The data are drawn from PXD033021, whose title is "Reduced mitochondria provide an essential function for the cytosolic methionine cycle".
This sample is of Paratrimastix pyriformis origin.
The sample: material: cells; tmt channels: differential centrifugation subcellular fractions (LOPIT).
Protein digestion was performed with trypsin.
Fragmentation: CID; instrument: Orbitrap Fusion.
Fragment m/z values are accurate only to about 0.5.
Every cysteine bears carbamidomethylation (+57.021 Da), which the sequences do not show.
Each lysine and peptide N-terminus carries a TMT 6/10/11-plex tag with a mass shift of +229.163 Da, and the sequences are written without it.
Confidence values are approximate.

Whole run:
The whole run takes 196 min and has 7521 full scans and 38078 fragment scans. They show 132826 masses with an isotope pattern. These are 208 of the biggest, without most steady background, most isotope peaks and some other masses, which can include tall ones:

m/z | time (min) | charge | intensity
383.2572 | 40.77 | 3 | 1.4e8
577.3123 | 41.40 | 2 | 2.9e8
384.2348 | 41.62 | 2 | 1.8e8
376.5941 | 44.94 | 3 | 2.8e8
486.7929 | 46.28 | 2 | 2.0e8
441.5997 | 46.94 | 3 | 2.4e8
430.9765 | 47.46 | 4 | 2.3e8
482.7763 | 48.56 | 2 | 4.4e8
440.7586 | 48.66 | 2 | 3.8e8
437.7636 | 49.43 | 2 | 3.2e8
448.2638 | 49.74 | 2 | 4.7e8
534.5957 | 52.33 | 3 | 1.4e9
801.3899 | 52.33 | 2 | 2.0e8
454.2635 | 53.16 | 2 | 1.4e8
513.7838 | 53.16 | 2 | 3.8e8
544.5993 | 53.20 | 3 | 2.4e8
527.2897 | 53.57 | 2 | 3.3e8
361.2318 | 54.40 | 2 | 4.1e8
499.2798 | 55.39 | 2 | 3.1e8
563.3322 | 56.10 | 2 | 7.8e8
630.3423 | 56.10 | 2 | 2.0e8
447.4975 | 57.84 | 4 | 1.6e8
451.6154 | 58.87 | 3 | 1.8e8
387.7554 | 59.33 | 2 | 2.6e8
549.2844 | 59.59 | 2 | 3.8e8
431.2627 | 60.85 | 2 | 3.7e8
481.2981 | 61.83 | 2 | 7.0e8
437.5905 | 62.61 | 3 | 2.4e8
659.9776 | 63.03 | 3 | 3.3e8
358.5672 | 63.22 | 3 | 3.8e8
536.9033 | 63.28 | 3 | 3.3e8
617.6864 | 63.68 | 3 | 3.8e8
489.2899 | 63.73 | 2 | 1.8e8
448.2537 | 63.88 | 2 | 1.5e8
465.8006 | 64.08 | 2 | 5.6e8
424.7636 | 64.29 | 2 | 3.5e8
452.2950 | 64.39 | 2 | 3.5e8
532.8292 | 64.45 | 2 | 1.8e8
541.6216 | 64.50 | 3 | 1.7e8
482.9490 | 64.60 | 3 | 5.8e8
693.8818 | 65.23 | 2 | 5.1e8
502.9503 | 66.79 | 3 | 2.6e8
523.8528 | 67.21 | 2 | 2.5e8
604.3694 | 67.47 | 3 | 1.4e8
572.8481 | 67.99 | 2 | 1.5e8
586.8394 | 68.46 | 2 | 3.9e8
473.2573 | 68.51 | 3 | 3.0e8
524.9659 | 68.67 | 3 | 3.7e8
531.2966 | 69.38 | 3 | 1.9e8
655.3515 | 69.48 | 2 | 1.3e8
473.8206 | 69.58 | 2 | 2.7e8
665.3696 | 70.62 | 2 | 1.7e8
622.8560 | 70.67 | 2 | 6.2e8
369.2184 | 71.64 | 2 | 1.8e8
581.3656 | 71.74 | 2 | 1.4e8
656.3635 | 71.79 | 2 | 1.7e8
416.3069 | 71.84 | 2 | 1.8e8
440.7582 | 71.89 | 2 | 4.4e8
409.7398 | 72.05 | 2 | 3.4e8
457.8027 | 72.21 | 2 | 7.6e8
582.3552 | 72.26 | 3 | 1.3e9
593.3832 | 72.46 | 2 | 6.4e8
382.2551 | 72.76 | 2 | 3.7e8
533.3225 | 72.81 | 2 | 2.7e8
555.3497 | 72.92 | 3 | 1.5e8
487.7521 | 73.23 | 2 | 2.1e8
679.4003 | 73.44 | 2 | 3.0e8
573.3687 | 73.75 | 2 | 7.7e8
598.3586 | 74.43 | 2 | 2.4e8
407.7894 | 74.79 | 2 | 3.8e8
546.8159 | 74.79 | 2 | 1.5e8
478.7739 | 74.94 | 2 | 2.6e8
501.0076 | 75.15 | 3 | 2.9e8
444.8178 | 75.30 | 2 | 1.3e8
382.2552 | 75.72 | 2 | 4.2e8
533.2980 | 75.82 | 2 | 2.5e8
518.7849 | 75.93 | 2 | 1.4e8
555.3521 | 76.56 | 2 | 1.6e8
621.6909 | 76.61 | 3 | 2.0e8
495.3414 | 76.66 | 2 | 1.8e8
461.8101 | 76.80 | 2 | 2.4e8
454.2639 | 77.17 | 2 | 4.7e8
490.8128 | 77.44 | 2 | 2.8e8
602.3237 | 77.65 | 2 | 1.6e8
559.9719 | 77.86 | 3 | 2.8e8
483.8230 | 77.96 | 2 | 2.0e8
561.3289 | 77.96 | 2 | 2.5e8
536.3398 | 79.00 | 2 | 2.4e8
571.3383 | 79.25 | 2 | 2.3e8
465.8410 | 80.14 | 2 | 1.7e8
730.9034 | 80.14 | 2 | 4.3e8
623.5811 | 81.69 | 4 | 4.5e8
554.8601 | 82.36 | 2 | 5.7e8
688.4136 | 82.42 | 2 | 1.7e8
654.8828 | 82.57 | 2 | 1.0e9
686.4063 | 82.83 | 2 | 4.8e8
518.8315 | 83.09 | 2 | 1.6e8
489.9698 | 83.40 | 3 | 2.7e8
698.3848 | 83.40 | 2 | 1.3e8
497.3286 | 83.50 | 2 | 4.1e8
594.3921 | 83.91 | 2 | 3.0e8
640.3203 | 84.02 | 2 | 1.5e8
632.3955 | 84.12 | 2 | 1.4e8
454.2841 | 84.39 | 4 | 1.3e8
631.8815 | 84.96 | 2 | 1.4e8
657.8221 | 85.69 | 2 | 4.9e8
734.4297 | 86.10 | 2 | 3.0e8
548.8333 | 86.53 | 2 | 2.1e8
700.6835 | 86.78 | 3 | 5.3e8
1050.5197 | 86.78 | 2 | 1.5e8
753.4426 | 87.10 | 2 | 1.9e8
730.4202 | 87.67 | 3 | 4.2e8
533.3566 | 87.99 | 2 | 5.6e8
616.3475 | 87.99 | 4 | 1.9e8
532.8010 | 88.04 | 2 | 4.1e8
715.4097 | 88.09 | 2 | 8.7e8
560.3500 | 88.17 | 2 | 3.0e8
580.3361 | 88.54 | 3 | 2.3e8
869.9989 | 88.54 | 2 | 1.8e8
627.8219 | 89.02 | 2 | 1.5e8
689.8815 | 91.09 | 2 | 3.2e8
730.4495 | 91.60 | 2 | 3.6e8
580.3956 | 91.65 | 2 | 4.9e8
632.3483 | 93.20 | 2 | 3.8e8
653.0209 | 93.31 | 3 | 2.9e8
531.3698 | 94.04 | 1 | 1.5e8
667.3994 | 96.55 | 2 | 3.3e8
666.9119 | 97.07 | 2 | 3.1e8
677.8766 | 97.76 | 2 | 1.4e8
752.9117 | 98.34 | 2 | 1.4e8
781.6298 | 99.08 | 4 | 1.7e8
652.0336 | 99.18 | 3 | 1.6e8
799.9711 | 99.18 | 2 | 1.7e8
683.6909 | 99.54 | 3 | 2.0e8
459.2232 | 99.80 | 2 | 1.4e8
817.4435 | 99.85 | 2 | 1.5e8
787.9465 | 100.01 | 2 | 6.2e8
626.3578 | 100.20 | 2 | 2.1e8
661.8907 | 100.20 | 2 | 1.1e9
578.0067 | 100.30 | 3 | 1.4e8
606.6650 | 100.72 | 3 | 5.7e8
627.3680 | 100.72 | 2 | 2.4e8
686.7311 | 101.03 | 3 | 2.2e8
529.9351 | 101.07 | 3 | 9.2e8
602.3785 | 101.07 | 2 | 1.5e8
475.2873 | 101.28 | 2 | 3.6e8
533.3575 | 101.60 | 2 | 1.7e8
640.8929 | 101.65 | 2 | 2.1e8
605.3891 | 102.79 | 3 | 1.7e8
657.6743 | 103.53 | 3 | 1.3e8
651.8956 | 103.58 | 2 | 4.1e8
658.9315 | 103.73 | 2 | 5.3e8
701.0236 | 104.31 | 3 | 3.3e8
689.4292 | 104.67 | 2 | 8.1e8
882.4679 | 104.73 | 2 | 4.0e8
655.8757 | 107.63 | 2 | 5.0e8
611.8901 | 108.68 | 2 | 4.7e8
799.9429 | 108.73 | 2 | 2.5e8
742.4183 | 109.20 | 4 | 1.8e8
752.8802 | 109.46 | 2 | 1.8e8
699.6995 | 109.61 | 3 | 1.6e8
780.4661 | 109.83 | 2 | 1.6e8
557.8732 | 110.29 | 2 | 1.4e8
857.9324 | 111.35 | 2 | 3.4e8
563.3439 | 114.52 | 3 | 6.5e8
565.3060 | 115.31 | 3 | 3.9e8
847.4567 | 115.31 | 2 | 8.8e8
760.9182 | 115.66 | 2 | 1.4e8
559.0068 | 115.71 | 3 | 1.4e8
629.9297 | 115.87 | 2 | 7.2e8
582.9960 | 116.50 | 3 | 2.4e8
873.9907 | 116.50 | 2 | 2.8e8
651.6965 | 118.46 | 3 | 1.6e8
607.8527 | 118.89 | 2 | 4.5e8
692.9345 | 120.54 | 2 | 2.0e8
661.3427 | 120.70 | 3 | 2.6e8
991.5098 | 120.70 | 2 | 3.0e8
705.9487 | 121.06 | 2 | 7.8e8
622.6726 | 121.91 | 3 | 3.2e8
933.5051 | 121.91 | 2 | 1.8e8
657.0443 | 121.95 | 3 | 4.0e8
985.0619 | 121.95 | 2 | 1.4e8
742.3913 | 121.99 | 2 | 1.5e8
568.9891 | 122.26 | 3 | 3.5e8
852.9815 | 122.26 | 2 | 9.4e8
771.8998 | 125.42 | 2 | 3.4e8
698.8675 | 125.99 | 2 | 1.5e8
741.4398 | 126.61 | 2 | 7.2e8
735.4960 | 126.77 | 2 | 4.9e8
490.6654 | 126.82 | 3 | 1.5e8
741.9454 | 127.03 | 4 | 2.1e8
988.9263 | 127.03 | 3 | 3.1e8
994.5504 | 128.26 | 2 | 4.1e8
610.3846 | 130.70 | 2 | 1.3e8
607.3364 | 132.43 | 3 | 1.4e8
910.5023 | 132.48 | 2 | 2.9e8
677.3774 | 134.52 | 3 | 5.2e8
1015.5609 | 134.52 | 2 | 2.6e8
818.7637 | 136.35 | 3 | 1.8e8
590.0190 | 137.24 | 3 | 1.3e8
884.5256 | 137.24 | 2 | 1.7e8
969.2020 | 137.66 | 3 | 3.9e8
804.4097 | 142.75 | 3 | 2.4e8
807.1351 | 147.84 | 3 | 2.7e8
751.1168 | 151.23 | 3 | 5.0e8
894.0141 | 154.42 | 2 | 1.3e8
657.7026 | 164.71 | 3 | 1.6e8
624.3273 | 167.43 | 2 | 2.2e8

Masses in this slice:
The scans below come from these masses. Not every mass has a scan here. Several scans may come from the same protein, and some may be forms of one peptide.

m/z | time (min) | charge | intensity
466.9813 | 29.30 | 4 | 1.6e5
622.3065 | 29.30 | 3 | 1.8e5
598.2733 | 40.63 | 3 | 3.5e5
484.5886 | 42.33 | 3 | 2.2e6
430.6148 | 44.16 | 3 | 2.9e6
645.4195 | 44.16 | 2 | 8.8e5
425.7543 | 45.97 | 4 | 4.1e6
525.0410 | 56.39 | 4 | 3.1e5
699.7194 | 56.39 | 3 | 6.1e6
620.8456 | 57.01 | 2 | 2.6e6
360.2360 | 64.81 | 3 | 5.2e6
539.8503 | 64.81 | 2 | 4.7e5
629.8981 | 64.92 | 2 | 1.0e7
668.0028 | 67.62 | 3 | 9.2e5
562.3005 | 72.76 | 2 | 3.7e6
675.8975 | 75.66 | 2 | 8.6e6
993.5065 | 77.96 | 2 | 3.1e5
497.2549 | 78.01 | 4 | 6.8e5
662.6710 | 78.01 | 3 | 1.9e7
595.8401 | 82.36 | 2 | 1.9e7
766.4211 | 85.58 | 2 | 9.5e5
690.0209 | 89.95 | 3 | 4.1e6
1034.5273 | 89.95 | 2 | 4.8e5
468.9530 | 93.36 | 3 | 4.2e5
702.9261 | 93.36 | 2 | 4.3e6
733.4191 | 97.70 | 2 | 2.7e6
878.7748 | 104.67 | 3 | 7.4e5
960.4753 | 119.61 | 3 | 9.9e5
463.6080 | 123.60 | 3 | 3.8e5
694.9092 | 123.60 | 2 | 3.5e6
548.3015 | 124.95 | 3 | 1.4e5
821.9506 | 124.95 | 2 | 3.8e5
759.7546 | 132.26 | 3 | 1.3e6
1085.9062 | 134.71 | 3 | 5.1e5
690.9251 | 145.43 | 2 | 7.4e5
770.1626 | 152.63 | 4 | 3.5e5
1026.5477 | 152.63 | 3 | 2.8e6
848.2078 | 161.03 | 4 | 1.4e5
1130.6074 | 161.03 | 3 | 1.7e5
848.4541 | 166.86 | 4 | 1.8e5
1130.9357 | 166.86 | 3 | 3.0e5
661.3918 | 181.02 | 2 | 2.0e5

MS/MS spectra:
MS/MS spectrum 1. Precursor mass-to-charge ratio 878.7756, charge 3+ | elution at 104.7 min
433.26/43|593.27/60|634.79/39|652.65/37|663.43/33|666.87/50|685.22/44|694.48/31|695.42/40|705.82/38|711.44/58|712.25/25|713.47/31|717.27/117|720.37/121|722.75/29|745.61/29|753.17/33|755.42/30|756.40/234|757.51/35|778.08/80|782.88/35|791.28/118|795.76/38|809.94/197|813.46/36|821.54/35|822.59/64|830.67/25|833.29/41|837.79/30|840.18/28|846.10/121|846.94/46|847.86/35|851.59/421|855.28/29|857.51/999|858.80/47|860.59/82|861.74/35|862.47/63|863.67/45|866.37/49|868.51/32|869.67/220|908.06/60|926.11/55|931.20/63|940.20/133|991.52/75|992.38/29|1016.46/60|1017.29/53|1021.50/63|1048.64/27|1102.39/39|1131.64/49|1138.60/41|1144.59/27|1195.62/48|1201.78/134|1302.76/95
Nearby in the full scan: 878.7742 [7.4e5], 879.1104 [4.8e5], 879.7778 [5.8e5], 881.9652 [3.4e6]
Fragment annotation:
y2: 433.26
y3: 593.27
y4: 756.40
y5: 869.67
y6: 1016.46
y7: 1144.59
y8: 1201.78
y9: 1302.76
y12^2+: 822.59
y18^2+: 1138.60
b5: 791.28
b6: 862.47
b7: 991.52
b8: 1048.64
b9: 1195.62
b10^2+: 666.87
b11^2+: 717.27
b13^2+: 809.94
b15^2+: 940.20
b16^2+: 1021.50
y5-18: 851.59
b4 or y10^2+: 720.37
y4 isotope: 757.51
b7 isotope: 992.38
Candidate: ETFLAAEGM(+15.99)HTGQFIYCGK
Confidence: 0.99

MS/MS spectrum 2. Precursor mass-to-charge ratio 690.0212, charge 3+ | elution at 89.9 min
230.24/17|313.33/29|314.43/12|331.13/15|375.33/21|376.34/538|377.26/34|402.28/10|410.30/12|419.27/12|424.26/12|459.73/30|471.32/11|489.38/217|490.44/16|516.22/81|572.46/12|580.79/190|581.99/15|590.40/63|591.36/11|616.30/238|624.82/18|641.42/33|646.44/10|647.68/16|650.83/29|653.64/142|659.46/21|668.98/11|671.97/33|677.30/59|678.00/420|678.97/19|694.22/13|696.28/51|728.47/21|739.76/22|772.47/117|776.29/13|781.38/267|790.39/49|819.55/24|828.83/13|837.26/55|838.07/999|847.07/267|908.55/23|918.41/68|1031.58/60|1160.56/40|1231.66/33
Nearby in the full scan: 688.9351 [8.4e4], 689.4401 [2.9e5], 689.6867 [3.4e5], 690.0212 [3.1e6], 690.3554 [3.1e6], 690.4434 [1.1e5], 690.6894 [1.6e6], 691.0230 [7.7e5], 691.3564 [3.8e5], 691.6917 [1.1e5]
Fragment annotation:
y1: 376.34
y2: 489.38
y3: 590.40
y4: 677.30
y6: 908.55
b6: 918.41
b7: 1031.58
b7^2+: 516.22
b8: 1160.56
b8^2+: 580.79
b9: 1231.66
b9^2+: 616.30
b10^2+: 696.28
b11^2+: 739.76
b12^2+: 790.39
y4-18: 659.46
y5-18: 819.55
b12-18^2+: 781.38
b13-18^2+: 838.07
b13^2+ or y13-18^2+: 847.07
y1 isotope: 377.26
y2 isotope: 490.44
y3 isotope: 591.36
Candidate: QECEAALEACSTLK
Confidence: 0.99

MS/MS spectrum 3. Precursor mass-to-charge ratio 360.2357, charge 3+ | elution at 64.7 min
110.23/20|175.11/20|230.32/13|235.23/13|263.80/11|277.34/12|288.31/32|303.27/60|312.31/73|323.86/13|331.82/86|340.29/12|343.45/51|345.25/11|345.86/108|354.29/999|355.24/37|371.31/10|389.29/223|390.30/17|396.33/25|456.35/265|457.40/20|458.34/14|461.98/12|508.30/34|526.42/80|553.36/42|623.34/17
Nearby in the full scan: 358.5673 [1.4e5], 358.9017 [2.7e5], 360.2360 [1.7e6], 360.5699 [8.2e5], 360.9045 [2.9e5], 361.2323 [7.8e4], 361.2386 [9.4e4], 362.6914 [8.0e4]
Fragment annotation:
y1: 175.11
y2: 288.31
y3: 389.29
y4: 526.42
y5^2+: 312.31
b1: 343.45
b2: 456.35
b3: 553.36
b4^2+: 345.86
b5^2+: 396.33
y4-18: 508.30
y5-18^2+: 303.27
prec-18^3+: 354.29
Imm-H: 110.23
y3 isotope: 390.30
b2 isotope: 457.40
Candidate: LIPHTLR
Confidence: 0.99

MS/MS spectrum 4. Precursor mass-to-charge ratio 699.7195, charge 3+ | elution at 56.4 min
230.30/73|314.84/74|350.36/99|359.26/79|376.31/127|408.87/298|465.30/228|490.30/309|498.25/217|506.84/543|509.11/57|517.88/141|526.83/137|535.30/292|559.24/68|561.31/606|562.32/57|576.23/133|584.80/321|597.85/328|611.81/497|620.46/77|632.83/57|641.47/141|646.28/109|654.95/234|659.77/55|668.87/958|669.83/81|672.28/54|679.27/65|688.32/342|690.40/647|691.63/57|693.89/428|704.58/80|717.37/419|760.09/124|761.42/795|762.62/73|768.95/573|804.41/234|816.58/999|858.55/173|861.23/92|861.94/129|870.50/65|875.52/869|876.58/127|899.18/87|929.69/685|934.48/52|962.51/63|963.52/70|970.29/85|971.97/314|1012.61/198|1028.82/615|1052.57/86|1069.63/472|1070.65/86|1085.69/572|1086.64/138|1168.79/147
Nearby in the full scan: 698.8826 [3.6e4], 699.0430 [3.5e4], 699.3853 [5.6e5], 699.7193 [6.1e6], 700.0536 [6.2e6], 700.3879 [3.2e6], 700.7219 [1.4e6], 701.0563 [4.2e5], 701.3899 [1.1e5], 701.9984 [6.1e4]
Fragment annotation:
y1: 376.31
y2: 490.30
y3: 561.31
y4: 690.40
y5: 761.42
y6: 875.52
y7: 1012.61
y7^2+: 506.84
y8: 1069.63
y8^2+: 535.30
y9: 1168.79
y9^2+: 584.80
y10^2+: 641.47
y16^2+: 899.18
b4: 559.24
b5: 646.28
b6: 717.37
b7: 816.58
b7^2+: 408.87
b8: 929.69
b8^2+: 465.30
b9: 1028.82
b10: 1085.69
b11^2+: 611.81
b12^2+: 668.87
b13^2+: 704.58
b14^2+: 768.95
b15^2+: 804.41
y4-18: 672.28
y6-17: 858.55
y8-17: 1052.57
b14-18^2+: 760.09
prec-18^3+: 693.89
y3 isotope: 562.32
y6 isotope: 876.58
y8 isotope: 1070.65
b10 isotope: 1086.64
Candidate: ASGNSAVIVGHNAEANK
Confidence: 0.99

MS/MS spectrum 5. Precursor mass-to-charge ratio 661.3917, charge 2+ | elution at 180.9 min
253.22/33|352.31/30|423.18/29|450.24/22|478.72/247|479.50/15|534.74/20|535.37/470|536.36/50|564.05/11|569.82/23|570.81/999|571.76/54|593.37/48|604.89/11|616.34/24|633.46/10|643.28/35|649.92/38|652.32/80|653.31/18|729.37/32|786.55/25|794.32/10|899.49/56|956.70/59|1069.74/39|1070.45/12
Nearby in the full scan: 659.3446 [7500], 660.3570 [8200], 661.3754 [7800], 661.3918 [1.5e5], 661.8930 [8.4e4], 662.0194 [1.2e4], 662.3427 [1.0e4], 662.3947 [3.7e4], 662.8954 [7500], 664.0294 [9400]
Fragment annotation:
y2: 253.22
y4: 423.18
y6: 593.37
b4: 616.34
b5: 729.37
b6: 786.55
b7: 899.49
b8: 956.70
b9: 1069.74
Candidate: MAALLGLGLAY
Confidence: 0.90

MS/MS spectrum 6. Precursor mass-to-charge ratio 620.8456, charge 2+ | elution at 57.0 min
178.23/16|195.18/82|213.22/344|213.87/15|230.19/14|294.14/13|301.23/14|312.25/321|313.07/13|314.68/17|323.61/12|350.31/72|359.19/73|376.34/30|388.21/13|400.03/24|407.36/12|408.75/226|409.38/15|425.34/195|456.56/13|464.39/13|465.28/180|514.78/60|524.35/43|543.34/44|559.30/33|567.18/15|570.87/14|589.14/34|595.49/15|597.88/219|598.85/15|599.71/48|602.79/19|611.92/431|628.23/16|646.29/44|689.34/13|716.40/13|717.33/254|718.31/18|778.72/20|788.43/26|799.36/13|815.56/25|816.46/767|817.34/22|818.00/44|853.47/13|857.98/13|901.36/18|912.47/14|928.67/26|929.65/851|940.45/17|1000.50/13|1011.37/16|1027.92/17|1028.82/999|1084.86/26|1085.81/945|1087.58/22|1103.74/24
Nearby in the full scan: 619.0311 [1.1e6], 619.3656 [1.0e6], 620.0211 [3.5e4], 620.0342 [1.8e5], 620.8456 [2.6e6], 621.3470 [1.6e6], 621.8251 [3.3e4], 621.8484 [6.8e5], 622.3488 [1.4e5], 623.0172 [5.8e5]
Against scan 4, the neutral mass is about 856.46 Da lighter. Shared peaks include that scan's b4, b5, b6, b7, b8, b9 and b10. Moved by the same mass: that scan's y8 to 213.22 (y2 here), y9 to 312.25 (y3 here).
Fragment annotation:
y2: 213.22
y3: 312.25
y4: 425.34
y5: 524.35
b4: 559.30
b5: 646.29
b6: 717.33
b7: 816.46
b8: 929.65
b9: 1028.82
b10: 1085.81
y2-18: 195.18
a7: 788.43
prec-18^2+: 611.92
b6 isotope: 718.31
b7 isotope: 817.34
Candidate: ASGNSAVIVGH
Confidence: 0.99

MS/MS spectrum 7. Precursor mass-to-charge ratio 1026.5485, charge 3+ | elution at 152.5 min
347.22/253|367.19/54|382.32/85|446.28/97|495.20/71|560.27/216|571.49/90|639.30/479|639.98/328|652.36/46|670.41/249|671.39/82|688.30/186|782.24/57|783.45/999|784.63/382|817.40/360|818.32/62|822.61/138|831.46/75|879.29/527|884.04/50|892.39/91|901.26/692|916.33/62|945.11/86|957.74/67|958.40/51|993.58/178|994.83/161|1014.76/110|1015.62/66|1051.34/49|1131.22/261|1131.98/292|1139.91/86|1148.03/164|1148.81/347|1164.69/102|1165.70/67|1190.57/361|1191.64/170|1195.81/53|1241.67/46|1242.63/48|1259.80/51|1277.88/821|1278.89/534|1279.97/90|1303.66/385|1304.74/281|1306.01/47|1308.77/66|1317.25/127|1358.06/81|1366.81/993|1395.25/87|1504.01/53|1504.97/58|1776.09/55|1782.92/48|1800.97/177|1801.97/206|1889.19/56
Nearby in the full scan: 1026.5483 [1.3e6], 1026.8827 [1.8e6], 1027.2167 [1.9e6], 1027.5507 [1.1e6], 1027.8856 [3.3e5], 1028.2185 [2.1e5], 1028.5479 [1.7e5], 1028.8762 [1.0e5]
Fragment annotation:
y3: 347.22
y4: 446.28
y5: 560.27
y6: 688.30
y7: 817.40
y8: 916.33
y10: 1190.57
y11: 1303.66
y16: 1800.97
y16^2+: 901.26
y17^2+: 957.74
y18^2+: 1014.76
y21^2+: 1148.03
b4: 571.49
b5: 670.41
b6: 783.45
b8: 993.58
b10: 1164.69
b11: 1277.88
b13: 1504.01
b15^2+: 831.46
b20^2+: 1131.22
y16-18: 1782.92
b2-18: 382.32
b15-18^2+: 822.61
b16-18^2+: 879.29
y16-17^2+ or y16-18^2+: 892.39
b5 isotope: 671.39
b6 isotope: 784.63
y7 isotope: 818.32
b10 isotope: 1165.70
y10 isotope: 1191.64
b11 isotope: 1278.89
y11 isotope: 1304.74
b13 isotope: 1504.97
y16 isotope: 1801.97
Candidate: AVGNVLPIGNLPEGTIICNVEQNVGDR
Confidence: 0.99

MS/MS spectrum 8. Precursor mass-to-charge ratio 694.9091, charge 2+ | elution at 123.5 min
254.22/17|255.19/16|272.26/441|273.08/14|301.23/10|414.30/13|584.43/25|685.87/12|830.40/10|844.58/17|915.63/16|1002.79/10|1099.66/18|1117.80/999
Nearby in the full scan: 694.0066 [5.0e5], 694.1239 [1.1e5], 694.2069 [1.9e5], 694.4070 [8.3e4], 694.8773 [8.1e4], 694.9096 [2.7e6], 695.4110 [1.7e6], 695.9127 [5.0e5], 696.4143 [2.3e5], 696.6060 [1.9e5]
Fragment annotation:
y2: 272.26
b1: 301.23
b2: 414.30
b4: 584.43
b6: 844.58
b7: 915.63
b9: 1117.80
y2-18: 254.22
b9-18: 1099.66
Candidate: AIGLLFASDPR
Confidence: 0.99

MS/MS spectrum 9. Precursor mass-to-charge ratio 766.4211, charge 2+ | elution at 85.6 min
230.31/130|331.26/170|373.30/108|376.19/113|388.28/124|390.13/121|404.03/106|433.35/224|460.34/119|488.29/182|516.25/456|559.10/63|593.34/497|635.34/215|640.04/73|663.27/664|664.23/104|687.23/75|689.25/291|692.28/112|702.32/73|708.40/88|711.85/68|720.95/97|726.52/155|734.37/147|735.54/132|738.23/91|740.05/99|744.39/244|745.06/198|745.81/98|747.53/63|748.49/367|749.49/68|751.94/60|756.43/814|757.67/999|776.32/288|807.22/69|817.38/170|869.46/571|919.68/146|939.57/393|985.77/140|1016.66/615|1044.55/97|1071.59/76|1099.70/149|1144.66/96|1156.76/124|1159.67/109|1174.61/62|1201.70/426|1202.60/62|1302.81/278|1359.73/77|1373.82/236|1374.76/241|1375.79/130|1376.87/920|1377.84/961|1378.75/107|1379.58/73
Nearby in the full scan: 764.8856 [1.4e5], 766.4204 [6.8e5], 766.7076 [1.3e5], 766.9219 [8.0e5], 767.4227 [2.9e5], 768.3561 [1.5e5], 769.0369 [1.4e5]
Against scan 1, the neutral mass is about 1102.48 Da lighter. Shared peaks include that scan's y2, y3, y4, y5, y6, y7 and y8.
Fragment annotation:
y1: 376.19
y2: 433.35
y3: 593.34
y4: 756.43
y5: 869.46
y6: 1016.66
y7: 1144.66
y8: 1201.70
b1: 331.26
b2: 388.28
b3: 516.25
b4: 663.27
b6: 939.57
b7: 1099.70
a3: 488.29
a7: 1071.59
prec-18^2+: 757.67
b4 isotope: 664.23
y8 isotope: 1202.60
Candidate: TGQFIYCGK
Confidence: 0.99

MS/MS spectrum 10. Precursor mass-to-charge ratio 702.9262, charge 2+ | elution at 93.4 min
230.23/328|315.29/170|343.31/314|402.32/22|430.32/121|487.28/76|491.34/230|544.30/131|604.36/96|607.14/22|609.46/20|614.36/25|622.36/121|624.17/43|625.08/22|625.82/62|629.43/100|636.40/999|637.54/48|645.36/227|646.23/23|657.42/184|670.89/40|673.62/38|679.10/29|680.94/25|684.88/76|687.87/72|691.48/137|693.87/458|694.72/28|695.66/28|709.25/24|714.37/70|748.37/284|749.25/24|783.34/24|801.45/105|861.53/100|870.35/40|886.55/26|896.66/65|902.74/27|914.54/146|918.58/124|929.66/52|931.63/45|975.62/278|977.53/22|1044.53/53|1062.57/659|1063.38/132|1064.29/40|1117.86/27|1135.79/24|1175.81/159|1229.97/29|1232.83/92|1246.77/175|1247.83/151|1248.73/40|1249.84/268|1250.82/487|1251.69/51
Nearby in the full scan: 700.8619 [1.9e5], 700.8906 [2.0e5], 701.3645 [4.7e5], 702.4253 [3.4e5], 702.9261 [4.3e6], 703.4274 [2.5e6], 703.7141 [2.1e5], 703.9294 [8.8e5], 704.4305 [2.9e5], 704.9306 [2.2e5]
Fragment annotation:
y2: 491.34
y3: 604.36
y4: 691.48
y5: 748.37
y6: 861.53
y7: 918.58
y8: 975.62
y9: 1062.57
b1: 343.31
b2: 430.32
b3: 487.28
b4: 544.30
b5: 657.42
b6: 714.37
b7: 801.45
b8: 914.54
b9^2+: 636.40
y9-18: 1044.53
b8-18: 896.66
a1: 315.29
a2: 402.32
a5: 629.43
a8: 886.55
prec-18^2+: 693.87
y5 isotope: 749.25
y9 isotope: 1063.38
Candidate: ISGGLGSIKD
Confidence: 0.99

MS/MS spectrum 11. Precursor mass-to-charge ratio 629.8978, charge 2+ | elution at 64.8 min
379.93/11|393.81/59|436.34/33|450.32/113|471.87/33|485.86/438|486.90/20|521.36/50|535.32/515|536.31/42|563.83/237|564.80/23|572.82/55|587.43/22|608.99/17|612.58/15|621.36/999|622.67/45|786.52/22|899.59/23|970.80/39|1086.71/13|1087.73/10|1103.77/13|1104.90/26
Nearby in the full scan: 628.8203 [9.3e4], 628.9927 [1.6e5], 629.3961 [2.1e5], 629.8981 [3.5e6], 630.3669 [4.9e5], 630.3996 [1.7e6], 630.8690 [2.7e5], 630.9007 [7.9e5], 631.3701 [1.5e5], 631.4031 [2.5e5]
Fragment annotation:
b1: 587.43
b3: 786.52
b4: 899.59
b4^2+: 450.32
b5: 970.80
b5^2+: 485.86
b6^2+: 535.32
b7^2+: 563.83
prec-18^2+: 621.36
Candidate: KAQLAVGN
Confidence: 0.99

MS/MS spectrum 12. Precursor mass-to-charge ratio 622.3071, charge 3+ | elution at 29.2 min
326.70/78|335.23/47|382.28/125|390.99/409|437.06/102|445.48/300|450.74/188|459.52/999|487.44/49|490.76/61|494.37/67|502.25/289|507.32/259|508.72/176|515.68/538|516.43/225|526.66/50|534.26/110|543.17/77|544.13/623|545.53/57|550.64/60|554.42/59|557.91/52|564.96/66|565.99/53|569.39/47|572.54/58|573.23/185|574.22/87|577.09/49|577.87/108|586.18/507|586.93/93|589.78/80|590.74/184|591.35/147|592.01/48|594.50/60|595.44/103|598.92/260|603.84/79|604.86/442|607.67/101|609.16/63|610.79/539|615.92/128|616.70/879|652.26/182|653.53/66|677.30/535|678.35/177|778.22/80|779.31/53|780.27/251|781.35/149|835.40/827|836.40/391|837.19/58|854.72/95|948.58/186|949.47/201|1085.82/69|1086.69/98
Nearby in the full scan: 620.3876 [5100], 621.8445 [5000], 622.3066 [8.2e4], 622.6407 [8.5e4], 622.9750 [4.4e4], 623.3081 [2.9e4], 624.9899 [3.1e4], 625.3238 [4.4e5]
Fragment annotation:
y6: 677.30
y7: 778.22
y8: 835.40
y9: 948.58
y11^2+: 607.67
b5: 652.26
b5^2+: 326.70
b6: 780.27
b6^2+: 390.99
b7^2+: 459.52
b8^2+: 515.68
b9^2+: 544.13
prec-18^3+: 616.70
y6 isotope: 678.35
b6 isotope: 781.35
y8 isotope: 836.40
Candidate: GGGNHQHLGTPSTCGR
Confidence: 0.85
Other candidates: another sequence or form (0.15)

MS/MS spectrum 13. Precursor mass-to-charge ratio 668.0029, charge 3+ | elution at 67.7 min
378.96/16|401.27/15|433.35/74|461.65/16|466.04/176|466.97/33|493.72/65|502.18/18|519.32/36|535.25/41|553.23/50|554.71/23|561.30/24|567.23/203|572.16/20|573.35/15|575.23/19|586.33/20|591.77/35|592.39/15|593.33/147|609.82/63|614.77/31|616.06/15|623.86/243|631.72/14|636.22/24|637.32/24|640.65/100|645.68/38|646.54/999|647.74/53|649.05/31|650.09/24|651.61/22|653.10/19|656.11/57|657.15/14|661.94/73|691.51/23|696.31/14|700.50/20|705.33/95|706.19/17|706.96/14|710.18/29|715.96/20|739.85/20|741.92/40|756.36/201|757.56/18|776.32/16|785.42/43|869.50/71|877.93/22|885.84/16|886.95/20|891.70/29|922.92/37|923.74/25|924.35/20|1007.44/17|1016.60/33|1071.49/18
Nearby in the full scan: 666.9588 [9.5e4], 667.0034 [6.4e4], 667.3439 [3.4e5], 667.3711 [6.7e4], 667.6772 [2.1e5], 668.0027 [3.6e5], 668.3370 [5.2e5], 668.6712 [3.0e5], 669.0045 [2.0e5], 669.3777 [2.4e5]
Relative to scan 1, this peptide measures about 632.32 Da lighter. The peaks in common include scan 1's y2, y3, y4, y5 and y6. Shifted by that mass, divided by the ion's charge: scan 1's b13^2+ to 493.72 (b7^2+ here), b15^2+ to 623.86 (b9^2+ here), b16^2+ to 705.33 (b10^2+ here).
Fragment annotation:
y2: 433.35
y3: 593.33
y4: 756.36
y5: 869.50
y6: 1016.60
b4: 700.50
b7^2+: 493.72
b8^2+: 567.23
b9^2+: 623.86
b10^2+: 705.33
a3: 535.25
Candidate: EGM(+15.99)HTGQFIYCGK
Confidence: 0.98

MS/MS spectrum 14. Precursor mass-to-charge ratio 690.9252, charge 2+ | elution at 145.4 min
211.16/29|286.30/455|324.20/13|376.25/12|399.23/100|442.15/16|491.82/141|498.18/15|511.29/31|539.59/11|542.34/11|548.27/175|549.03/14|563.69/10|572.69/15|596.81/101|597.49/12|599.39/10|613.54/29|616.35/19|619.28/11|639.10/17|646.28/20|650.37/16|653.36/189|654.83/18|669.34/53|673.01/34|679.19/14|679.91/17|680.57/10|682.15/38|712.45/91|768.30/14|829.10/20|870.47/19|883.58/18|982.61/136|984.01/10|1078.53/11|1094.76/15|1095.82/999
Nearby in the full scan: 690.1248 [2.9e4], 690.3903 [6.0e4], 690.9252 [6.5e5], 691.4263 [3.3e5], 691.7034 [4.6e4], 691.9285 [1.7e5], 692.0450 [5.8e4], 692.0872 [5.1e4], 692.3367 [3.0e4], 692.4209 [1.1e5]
Fragment annotation:
y3: 286.30
y4: 399.23
y7: 669.34
b4: 613.54
b5: 712.45
b8: 982.61
b9: 1095.82
prec-18^2+: 682.15
Candidate: AQLAVGNVLPIG
Confidence: 0.99

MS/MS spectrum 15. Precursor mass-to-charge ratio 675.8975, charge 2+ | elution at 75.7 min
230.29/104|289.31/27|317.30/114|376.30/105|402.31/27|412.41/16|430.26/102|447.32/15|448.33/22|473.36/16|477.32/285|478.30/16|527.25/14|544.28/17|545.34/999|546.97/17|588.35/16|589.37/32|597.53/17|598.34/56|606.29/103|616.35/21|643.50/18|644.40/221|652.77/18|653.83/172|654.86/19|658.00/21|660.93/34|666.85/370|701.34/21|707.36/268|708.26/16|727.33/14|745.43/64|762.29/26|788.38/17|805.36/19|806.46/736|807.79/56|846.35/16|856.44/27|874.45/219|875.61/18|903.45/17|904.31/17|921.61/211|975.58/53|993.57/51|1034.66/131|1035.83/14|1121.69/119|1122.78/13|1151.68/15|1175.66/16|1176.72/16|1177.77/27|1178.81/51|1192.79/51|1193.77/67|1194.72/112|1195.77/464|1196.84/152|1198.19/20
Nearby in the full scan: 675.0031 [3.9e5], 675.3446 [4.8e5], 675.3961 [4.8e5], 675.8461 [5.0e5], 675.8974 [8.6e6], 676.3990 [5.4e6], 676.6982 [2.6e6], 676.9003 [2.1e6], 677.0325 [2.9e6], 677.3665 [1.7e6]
Fragment annotation:
y1: 376.30
y2: 477.32
y3: 606.29
y4: 707.36
y5: 806.46
y6: 921.61
y7: 1034.66
b1: 317.30
b2: 430.26
b3: 545.34
b4: 644.40
b5: 745.43
b6: 874.45
b7: 975.58
y3-17: 589.37
b6-18: 856.44
a1: 289.31
a2: 402.31
a4: 616.35
prec-18^2+: 666.85
y2 isotope: 478.30
y4 isotope: 708.26
b6 isotope: 875.61
y7 isotope: 1035.83
Candidate: SLDVTETK
Confidence: 0.99

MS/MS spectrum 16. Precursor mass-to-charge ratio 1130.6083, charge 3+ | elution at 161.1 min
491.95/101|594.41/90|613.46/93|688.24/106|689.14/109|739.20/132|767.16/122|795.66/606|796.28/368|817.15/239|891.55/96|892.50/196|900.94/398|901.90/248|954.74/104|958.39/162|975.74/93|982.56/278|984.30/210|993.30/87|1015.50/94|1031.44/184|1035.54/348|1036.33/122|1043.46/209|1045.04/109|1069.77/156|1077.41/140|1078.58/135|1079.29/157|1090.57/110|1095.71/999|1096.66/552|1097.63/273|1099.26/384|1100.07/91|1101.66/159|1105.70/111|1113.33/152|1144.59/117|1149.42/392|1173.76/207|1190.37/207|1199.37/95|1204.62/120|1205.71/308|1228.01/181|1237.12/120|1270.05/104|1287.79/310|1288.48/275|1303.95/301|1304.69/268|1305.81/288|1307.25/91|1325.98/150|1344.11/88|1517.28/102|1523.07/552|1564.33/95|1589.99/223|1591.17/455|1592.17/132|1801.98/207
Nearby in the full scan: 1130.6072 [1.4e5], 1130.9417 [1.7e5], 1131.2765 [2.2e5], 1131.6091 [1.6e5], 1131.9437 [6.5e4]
Compared with scan 7, the neutral mass is about 312.18 Da heavier. The peaks in common include scan 7's y6, y10 and y16^2+. Moved by the same mass: that scan's b5 to 982.56 (b8 here), b6 to 1095.71 (b9 here), b8 to 1305.81 (b11 here), b11 to 1589.99 (b14 here).
Fragment annotation:
y6: 688.24
y10: 1190.37
y16^2+: 900.94
y19^2+: 1043.46
y20^2+: 1099.26
y22^2+: 1204.62
b4: 613.46
b8: 982.56
b8^2+: 491.95
b9: 1095.71
b11: 1305.81
b14: 1589.99
b14^2+: 795.66
y20-18^2+: 1090.57
b9 isotope: 1096.66
Candidate: AQLAVGNVLPIGNLPEGTIICNVEQNVGDR
Confidence: 0.90

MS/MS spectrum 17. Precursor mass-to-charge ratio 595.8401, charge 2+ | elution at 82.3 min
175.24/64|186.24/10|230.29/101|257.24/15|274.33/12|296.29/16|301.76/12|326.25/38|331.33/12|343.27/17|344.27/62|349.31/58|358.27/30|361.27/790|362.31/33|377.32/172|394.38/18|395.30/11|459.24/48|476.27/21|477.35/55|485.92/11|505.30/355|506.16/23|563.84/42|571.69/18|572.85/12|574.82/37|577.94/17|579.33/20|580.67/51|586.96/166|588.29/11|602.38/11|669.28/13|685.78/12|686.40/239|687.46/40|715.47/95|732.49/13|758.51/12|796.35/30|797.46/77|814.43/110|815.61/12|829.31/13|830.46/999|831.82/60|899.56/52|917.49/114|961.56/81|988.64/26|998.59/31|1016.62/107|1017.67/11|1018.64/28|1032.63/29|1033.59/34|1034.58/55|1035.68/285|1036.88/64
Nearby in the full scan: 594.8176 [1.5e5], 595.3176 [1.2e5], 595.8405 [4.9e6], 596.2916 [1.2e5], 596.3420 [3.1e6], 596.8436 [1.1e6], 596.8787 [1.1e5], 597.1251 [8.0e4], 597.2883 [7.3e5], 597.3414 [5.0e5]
Fragment annotation:
y1: 175.24
y3: 361.27
y4: 476.27
y6: 686.40
y7: 814.43
b1: 377.32
b2: 505.30
b4: 715.47
b5: 830.46
b6: 917.49
b7: 1016.62
y4-17: 459.24
y7-17: 797.46
b6-18: 899.56
b7-18: 998.59
a1: 349.31
a2: 477.35
a7: 988.64
prec-18^2+: 586.96
y3 isotope: 362.31
b2 isotope: 506.16
y7 isotope: 815.61
b7 isotope: 1017.67
Candidate: FQPIDSVR
Confidence: 0.99

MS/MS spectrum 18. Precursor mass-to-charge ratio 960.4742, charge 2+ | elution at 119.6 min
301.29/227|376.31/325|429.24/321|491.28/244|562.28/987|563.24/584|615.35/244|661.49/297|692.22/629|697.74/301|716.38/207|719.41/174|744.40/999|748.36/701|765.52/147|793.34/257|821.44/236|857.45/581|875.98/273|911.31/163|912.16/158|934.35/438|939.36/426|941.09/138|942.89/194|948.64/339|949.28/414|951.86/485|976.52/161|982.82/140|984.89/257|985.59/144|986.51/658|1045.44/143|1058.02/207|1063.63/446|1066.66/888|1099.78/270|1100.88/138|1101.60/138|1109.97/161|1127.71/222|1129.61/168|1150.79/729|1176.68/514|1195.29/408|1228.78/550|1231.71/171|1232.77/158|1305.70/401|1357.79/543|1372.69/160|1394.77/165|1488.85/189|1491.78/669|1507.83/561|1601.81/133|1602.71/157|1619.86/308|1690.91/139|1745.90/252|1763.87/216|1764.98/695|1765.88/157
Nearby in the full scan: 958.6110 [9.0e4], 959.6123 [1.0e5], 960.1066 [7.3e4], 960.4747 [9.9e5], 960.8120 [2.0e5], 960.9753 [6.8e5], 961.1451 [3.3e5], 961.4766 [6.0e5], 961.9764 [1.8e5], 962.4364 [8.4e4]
Fragment annotation:
y5: 692.22
y6: 821.44
y7: 934.35
y8: 1063.63
y9: 1176.68
y10: 1305.70
y11: 1491.78
y12: 1619.86
b1: 301.29
b2: 429.24
b3: 615.35
b4: 744.40
b5: 857.45
b6: 986.51
b7: 1099.78
b8: 1228.78
b9: 1357.79
b10: 1488.85
b12: 1745.90
y8-18: 1045.44
y12-18: 1601.81
y12-17: 1602.71
a4: 716.38
prec-18^2+: 951.86
b7 isotope: 1100.88
Candidate: AQWEIELEEMQER
Confidence: 0.99

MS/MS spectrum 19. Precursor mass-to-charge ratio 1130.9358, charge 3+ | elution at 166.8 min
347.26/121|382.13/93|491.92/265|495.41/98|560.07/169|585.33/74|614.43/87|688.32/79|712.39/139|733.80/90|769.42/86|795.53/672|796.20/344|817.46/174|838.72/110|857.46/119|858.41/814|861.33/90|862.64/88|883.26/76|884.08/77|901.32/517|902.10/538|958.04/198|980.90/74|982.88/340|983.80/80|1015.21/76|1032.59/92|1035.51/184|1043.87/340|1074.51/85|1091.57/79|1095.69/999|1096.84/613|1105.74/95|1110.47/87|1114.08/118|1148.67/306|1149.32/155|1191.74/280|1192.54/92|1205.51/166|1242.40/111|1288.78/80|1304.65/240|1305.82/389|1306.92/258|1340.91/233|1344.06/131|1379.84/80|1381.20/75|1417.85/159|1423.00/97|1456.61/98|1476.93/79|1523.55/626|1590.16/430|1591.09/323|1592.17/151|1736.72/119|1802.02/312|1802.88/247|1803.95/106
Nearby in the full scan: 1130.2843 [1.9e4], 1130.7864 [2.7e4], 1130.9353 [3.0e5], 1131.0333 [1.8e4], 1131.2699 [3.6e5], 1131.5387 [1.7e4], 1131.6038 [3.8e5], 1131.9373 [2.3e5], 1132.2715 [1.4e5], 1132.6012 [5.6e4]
Compared with scan 16, this peptide measures about 0.98 Da heavier. The peaks in common include that scan's b8^2+, b9, b11, b14, b14^2+, y6, y16^2+ and y19^2+.
Fragment annotation:
y3: 347.26
y6: 688.32
y7: 817.46
y10: 1191.74
y11: 1304.65
y12: 1417.85
y16: 1802.02
y16^2+: 901.32
y17^2+: 958.04
y18^2+: 1015.21
y19^2+: 1043.87
y21^2+: 1148.67
y22^2+: 1205.51
b5: 712.39
b6: 769.42
b8: 982.88
b8^2+: 491.92
b9: 1095.69
b11: 1305.82
b13: 1476.93
b14: 1590.16
b14^2+: 795.53
b11-17: 1288.78
a4: 585.33
b8 isotope: 983.80
b9 isotope: 1096.84
y10 isotope: 1192.54
b11 isotope: 1306.92
b14 isotope: 1591.09
y16 isotope: 1802.88
Candidate: AQLAVGNVLPIGNLPEGTIICN(+0.98)VEQNVGDR
Confidence: 0.95

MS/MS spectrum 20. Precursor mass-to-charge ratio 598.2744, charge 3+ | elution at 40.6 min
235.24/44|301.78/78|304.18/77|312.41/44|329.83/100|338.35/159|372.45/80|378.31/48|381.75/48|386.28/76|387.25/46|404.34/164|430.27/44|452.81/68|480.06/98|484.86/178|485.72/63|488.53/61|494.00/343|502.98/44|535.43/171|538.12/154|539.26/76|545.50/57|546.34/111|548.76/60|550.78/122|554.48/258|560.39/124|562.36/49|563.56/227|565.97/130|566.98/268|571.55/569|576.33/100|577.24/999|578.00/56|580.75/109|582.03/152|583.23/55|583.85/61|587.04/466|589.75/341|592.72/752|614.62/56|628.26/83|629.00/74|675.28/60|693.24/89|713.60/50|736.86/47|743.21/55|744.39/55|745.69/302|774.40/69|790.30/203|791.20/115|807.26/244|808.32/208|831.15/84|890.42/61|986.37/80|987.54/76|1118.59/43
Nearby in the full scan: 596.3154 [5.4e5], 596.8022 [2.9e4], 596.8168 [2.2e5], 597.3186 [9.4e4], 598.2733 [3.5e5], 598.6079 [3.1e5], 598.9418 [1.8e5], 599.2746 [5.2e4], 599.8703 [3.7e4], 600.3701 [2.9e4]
Fragment annotation:
y4: 304.18
y6: 538.12
y7^2+: 338.35
y8: 790.30
y10: 986.37
y10^2+: 494.00
b2: 386.28
b3: 546.34
b4: 693.24
b5: 807.26
b5^2+: 404.34
b8: 1118.59
b9^2+: 628.26
b11^2+: 745.69
b13^3+: 535.43
b14^2+: 831.15
b14^3+: 554.48
y10-18^2+: 484.86
y10^3+ or y7-17^2+: 329.83
y11^2+ or b8-18^2+: 550.78
y8 isotope: 791.20
Candidate: GVCM(+15.99)NPVDHPHGGGN
Confidence: 0.99

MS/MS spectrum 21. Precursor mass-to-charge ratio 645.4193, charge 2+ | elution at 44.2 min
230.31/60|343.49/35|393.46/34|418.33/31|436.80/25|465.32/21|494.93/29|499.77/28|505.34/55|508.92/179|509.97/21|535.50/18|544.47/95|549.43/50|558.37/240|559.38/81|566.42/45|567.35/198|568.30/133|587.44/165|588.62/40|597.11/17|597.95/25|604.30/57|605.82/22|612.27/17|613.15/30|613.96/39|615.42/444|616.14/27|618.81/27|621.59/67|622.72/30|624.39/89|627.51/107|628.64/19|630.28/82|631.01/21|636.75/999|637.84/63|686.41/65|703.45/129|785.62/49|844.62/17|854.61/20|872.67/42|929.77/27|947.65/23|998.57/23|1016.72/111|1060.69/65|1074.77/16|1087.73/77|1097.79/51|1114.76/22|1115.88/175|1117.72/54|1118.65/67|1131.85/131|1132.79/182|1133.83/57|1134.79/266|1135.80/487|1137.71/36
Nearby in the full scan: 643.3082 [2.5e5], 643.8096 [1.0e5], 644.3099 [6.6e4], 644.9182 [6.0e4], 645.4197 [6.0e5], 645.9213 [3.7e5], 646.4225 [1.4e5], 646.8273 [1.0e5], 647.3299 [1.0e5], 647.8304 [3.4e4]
Fragment annotation:
y4: 418.33
y5: 505.34
y6: 604.30
y7: 703.45
b1: 587.44
b3: 785.62
b4: 872.67
b5: 929.77
b6: 1016.72
b6^2+: 508.92
b7: 1115.88
b7^2+: 558.37
b4-18: 854.61
b7-18: 1097.79
a7: 1087.73
prec-18^2+: 636.75
b1 isotope: 588.62
Candidate: KVVSGSVR
Confidence: 0.99

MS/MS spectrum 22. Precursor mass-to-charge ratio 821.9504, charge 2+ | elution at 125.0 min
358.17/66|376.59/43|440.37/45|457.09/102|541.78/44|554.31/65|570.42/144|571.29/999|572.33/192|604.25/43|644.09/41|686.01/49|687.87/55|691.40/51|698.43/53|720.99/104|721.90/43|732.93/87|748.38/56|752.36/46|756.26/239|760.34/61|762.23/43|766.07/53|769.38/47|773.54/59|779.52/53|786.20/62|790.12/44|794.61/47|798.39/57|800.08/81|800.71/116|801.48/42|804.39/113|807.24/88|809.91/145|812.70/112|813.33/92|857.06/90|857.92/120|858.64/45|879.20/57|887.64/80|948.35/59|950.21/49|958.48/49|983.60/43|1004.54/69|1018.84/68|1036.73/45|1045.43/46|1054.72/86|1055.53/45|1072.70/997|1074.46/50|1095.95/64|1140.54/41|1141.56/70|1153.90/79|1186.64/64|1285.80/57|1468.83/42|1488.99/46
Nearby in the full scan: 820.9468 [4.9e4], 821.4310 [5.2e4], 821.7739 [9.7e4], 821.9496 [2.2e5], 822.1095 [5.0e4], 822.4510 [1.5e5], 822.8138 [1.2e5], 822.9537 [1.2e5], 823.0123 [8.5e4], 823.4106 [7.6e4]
Fragment annotation:
y4: 571.29
y6: 800.08
y9: 1186.64
y10: 1285.80
b1: 358.17
b3: 570.42
b4: 756.26
b7: 1072.70
b10: 1468.83
y4-17: 554.31
b2-17: 440.37
a8: 1141.56
b2 or y3-17: 457.09
prec-18^2+: 812.70
y4 isotope: 572.33
Candidate: QVLWSNDPLWR
Confidence: 0.95

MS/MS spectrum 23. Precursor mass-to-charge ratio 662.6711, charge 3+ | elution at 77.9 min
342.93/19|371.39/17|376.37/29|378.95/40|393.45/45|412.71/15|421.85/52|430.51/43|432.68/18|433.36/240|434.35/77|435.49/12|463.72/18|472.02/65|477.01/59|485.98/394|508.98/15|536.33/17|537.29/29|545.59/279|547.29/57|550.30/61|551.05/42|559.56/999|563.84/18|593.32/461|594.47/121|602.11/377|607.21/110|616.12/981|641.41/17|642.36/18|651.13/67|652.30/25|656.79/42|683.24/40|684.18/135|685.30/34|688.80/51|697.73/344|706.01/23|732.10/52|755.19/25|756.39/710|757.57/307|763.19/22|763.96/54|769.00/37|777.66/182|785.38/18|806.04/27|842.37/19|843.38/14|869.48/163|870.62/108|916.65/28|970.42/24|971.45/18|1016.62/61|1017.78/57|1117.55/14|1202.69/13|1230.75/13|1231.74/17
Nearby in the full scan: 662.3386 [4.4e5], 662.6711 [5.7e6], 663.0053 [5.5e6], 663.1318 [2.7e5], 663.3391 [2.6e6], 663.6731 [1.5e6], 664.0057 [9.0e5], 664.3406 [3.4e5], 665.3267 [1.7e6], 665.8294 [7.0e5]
Compared with scan 13, the neutral mass is about 16.00 Da lighter. Shared peaks include scan 13's y2, y3, y4, y5 and y6. Shifted by that mass, divided by the ion's charge: scan 13's b4 to 684.18, b7^2+ to 485.98, b8^2+ to 559.56, b9^2+ to 616.12, b10^2+ to 697.73.
Fragment annotation:
y1: 376.37
y2: 433.36
y3: 593.32
y4: 756.39
y5: 869.48
y6: 1016.62
b3: 547.29
b4: 684.18
b5: 785.38
b6: 842.37
b6^2+: 421.85
b7: 970.42
b7^2+: 485.98
b8: 1117.55
b8^2+: 559.56
b9^2+: 616.12
b10^2+: 697.73
b11^2+: 777.66
b8-18^2+: 550.30
b9-18^2+ or b9-17^2+: 607.21
y2 isotope: 434.35
y3 isotope: 594.47
b4 isotope: 685.30
y4 isotope: 757.57
y5 isotope: 870.62
b7 isotope: 971.45
Candidate: EGMHTGQFIYCGK
Confidence: 0.99

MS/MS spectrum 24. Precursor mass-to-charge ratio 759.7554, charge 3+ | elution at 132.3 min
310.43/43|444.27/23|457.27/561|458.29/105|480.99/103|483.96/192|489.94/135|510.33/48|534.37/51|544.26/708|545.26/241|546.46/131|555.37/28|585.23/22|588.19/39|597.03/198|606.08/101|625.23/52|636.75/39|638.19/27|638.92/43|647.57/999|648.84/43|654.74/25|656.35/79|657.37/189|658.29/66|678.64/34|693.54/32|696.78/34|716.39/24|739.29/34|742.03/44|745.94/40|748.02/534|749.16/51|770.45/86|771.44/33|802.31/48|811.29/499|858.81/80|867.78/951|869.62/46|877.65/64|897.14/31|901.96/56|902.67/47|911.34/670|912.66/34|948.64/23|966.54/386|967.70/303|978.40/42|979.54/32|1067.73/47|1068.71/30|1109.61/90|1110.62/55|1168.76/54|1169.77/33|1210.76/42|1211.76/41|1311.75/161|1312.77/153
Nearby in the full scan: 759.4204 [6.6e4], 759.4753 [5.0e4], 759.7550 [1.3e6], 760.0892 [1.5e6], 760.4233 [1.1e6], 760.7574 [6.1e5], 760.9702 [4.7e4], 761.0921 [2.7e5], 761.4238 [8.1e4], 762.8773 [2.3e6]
Fragment annotation:
y4: 457.27
y5: 544.26
y6: 657.37
y7: 770.45
y8: 869.62
y9: 966.54
y9^2+: 483.96
y10: 1067.73
y10^2+: 534.37
y11: 1168.76
b2: 444.27
b7^2+: 489.94
b8: 1109.61
b9: 1210.76
b9^2+: 606.08
b10: 1311.75
b10^2+: 656.35
b13^2+: 811.29
b14^2+: 867.78
b15^2+: 911.34
b9-18^2+: 597.03
b10-18^2+: 647.57
b15-18^2+: 901.96
y4 isotope: 458.29
y6 isotope: 658.29
y7 isotope: 771.44
y9 isotope: 967.70
y10 isotope: 1068.71
b8 isotope: 1110.62
y11 isotope: 1169.77
b10 isotope: 1312.77
Candidate: TITGFQTMTTPVLLSPGQR
Confidence: 0.99

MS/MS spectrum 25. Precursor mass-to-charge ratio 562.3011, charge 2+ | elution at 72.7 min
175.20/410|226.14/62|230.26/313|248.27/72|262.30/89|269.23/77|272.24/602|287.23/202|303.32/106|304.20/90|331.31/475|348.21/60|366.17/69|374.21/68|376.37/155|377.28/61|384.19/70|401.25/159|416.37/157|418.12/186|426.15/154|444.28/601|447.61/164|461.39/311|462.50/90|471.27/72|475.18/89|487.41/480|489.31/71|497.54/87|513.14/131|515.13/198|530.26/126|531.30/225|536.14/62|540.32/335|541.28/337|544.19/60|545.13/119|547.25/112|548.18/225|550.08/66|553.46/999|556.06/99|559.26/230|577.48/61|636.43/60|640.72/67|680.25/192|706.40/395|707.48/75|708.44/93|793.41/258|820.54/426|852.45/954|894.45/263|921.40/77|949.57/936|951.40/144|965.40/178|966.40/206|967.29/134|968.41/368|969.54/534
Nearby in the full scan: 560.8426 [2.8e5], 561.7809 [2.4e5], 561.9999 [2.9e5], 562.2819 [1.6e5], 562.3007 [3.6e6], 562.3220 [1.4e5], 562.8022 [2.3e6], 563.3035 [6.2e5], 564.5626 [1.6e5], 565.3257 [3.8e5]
Fragment annotation:
y1: 175.20
y3: 418.12
y5: 680.25
y6: 793.41
b1: 331.31
b2: 444.28
b3: 559.26
b4: 706.40
b5: 820.54
b6: 949.57
y2-17: 287.23
y3-17: 401.25
y4-18: 547.25
y4-17: 548.18
b2-18: 426.15
b3-18: 541.28
a1: 303.32
a2: 416.37
a3: 531.30
prec-18^2+: 553.46
b4 isotope: 707.48
Candidate: TLDFNER
Confidence: 0.99

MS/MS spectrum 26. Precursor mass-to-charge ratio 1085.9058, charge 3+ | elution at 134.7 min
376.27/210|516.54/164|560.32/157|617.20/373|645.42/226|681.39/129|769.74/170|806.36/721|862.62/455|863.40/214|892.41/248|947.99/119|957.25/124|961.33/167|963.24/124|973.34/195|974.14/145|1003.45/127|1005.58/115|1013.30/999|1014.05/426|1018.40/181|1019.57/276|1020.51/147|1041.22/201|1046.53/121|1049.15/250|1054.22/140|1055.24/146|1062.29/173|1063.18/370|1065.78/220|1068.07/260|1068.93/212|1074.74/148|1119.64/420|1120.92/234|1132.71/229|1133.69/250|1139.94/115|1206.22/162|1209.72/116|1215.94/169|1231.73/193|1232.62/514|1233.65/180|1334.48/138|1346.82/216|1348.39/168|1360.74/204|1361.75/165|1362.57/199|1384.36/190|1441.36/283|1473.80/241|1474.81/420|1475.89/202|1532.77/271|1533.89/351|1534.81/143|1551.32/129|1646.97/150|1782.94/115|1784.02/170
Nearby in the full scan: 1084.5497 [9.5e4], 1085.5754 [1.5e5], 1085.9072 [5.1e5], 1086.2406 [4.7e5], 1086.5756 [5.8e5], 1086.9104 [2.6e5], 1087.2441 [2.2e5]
Fragment annotation:
y1: 376.27
y7: 961.33
y8: 1018.40
y9: 1132.71
y10: 1231.73
y11: 1346.82
y12: 1532.77
y14: 1782.94
y14^2+: 892.41
y25^2+: 1384.36
b4: 617.20
b11: 1232.62
b13: 1360.74
b14: 1473.80
b15^2+: 806.36
b16^2+: 862.62
b18^2+: 1013.30
b10 or b20^2+: 1119.64
b11 isotope: 1233.65
b13 isotope: 1361.75
Candidate: DSGQTSATAALGAIHLWDVNGGSNLVDK
Confidence: 0.99

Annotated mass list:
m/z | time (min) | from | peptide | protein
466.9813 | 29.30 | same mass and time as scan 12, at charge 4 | GGGNHQHLGTPSTCGR | 60S ribosomal protein L8-3 (A0ABQ8UP62)
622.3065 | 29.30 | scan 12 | GGGNHQHLGTPSTCGR | 60S ribosomal protein L8-3 (A0ABQ8UP62)
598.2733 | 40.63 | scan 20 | GVCM(+15.99)NPVDHPHGGGN | 60S ribosomal protein L8-3 (A0ABQ8UP62)
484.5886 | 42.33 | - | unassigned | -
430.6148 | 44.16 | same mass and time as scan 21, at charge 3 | KVVSGSVR | 60S ribosomal protein L8-3 (A0ABQ8UP62)
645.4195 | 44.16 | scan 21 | KVVSGSVR | 60S ribosomal protein L8-3 (A0ABQ8UP62)
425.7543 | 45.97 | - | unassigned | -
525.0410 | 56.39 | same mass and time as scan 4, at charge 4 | ASGNSAVIVGHNAEANK | 60S ribosomal protein L8-3 (A0ABQ8UP62)
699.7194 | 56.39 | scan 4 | ASGNSAVIVGHNAEANK | 60S ribosomal protein L8-3 (A0ABQ8UP62)
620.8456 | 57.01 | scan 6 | ASGNSAVIVGH | 60S ribosomal protein L8-3 (A0ABQ8UP62)
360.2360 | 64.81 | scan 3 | LIPHTLR | 26S proteasome non-ATPase regulatory subunit 2 (A0ABQ8UAF9)
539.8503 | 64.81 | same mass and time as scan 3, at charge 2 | LIPHTLR | 26S proteasome non-ATPase regulatory subunit 2 (A0ABQ8UAF9)
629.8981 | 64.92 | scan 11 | KAQLAVGN | 60S ribosomal protein L8-3 (A0ABQ8UP62)
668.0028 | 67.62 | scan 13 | EGM(+15.99)HTGQFIYCGK | 60S ribosomal protein L8-3 (A0ABQ8UP62)
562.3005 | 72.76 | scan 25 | TLDFNER | 60S ribosomal protein L8-3 (A0ABQ8UP62)
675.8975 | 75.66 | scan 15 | SLDVTETK | 26S proteasome non-ATPase regulatory subunit 2 (A0ABQ8UAF9)
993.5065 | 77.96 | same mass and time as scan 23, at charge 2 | EGMHTGQFIYCGK | 60S ribosomal protein L8-3 (A0ABQ8UP62)
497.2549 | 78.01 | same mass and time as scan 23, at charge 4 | EGMHTGQFIYCGK | 60S ribosomal protein L8-3 (A0ABQ8UP62)
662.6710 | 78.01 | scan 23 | EGMHTGQFIYCGK | 60S ribosomal protein L8-3 (A0ABQ8UP62)
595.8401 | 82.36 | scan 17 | FQPIDSVR | 26S proteasome non-ATPase regulatory subunit 2 (A0ABQ8UAF9)
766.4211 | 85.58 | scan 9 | TGQFIYCGK | 60S ribosomal protein L8-3 (A0ABQ8UP62)
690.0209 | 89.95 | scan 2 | QECEAALEACSTLK | 26S proteasome non-ATPase regulatory subunit 2 (A0ABQ8UAF9)
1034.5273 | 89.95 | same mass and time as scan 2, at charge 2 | QECEAALEACSTLK | 26S proteasome non-ATPase regulatory subunit 2 (A0ABQ8UAF9)
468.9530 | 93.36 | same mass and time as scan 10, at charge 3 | ISGGLGSIKD | 60S ribosomal protein L8-3 (A0ABQ8UP62)
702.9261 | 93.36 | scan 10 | ISGGLGSIKD | 60S ribosomal protein L8-3 (A0ABQ8UP62)
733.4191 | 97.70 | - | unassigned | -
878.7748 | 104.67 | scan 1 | ETFLAAEGM(+15.99)HTGQFIYCGK | 60S ribosomal protein L8-3 (A0ABQ8UP62)
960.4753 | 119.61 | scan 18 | AQWEIELEEMQER | 26S proteasome non-ATPase regulatory subunit 2 (A0ABQ8UAF9)
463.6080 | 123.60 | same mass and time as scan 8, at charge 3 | AIGLLFASDPR | 26S proteasome non-ATPase regulatory subunit 2 (A0ABQ8UAF9)
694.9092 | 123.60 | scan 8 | AIGLLFASDPR | 26S proteasome non-ATPase regulatory subunit 2 (A0ABQ8UAF9)
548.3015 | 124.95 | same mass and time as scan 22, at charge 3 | QVLWSNDPLWR | 60S ribosomal protein L8-3 (A0ABQ8UP62)
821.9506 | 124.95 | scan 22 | QVLWSNDPLWR | 60S ribosomal protein L8-3 (A0ABQ8UP62)
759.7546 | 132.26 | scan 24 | TITGFQTMTTPVLLSPGQR | 26S proteasome non-ATPase regulatory subunit 2 (A0ABQ8UAF9)
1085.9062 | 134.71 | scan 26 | DSGQTSATAALGAIHLWDVNGGSNLVDK | 26S proteasome non-ATPase regulatory subunit 2 (A0ABQ8UAF9)
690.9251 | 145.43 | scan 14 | AQLAVGNVLPIG | 60S ribosomal protein L8-3 (A0ABQ8UP62)
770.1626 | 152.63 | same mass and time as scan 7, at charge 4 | AVGNVLPIGNLPEGTIICNVEQNVGDR | 60S ribosomal protein L8-3 (A0ABQ8UP62)
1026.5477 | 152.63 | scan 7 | AVGNVLPIGNLPEGTIICNVEQNVGDR | 60S ribosomal protein L8-3 (A0ABQ8UP62)
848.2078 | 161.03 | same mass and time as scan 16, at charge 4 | AQLAVGNVLPIGNLPEGTIICNVEQNVGDR | 60S ribosomal protein L8-3 (A0ABQ8UP62)
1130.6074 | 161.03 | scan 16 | AQLAVGNVLPIGNLPEGTIICNVEQNVGDR | 60S ribosomal protein L8-3 (A0ABQ8UP62)
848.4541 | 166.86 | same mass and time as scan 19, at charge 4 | AQLAVGNVLPIGNLPEGTIICN(+0.98)VEQNVGDR | 60S ribosomal protein L8-3 (A0ABQ8UP62)
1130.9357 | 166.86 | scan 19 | AQLAVGNVLPIGNLPEGTIICN(+0.98)VEQNVGDR | 60S ribosomal protein L8-3 (A0ABQ8UP62)
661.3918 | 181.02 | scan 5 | MAALLGLGLAY | 26S proteasome non-ATPase regulatory subunit 2 (A0ABQ8UAF9)

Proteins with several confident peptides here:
- Scans 1, 4, 6, 7, 9, 10, 11, 12, 13, 14, 16, 19, 20, 21, 22, 23 and 25: 15 peptides of 60S ribosomal protein L8-3 (PAPYR_2809, A0ABQ8UP62). These scans cover residues 94-104, 524-530, 567-616, 622-638, 649-656, 694-720 and 739-748 of its 748 residues.
- Scans 2, 3, 5, 8, 15, 17, 18, 24 and 26: 9 peptides of 26S proteasome non-ATPase regulatory subunit 2 (PAPYR_8540, A0ABQ8UAF9). These scans cover residues 49-63, 126-133, 199-226, 273-283, 362-375, 455-465, 815-833 and 858-870 of its 916 residues.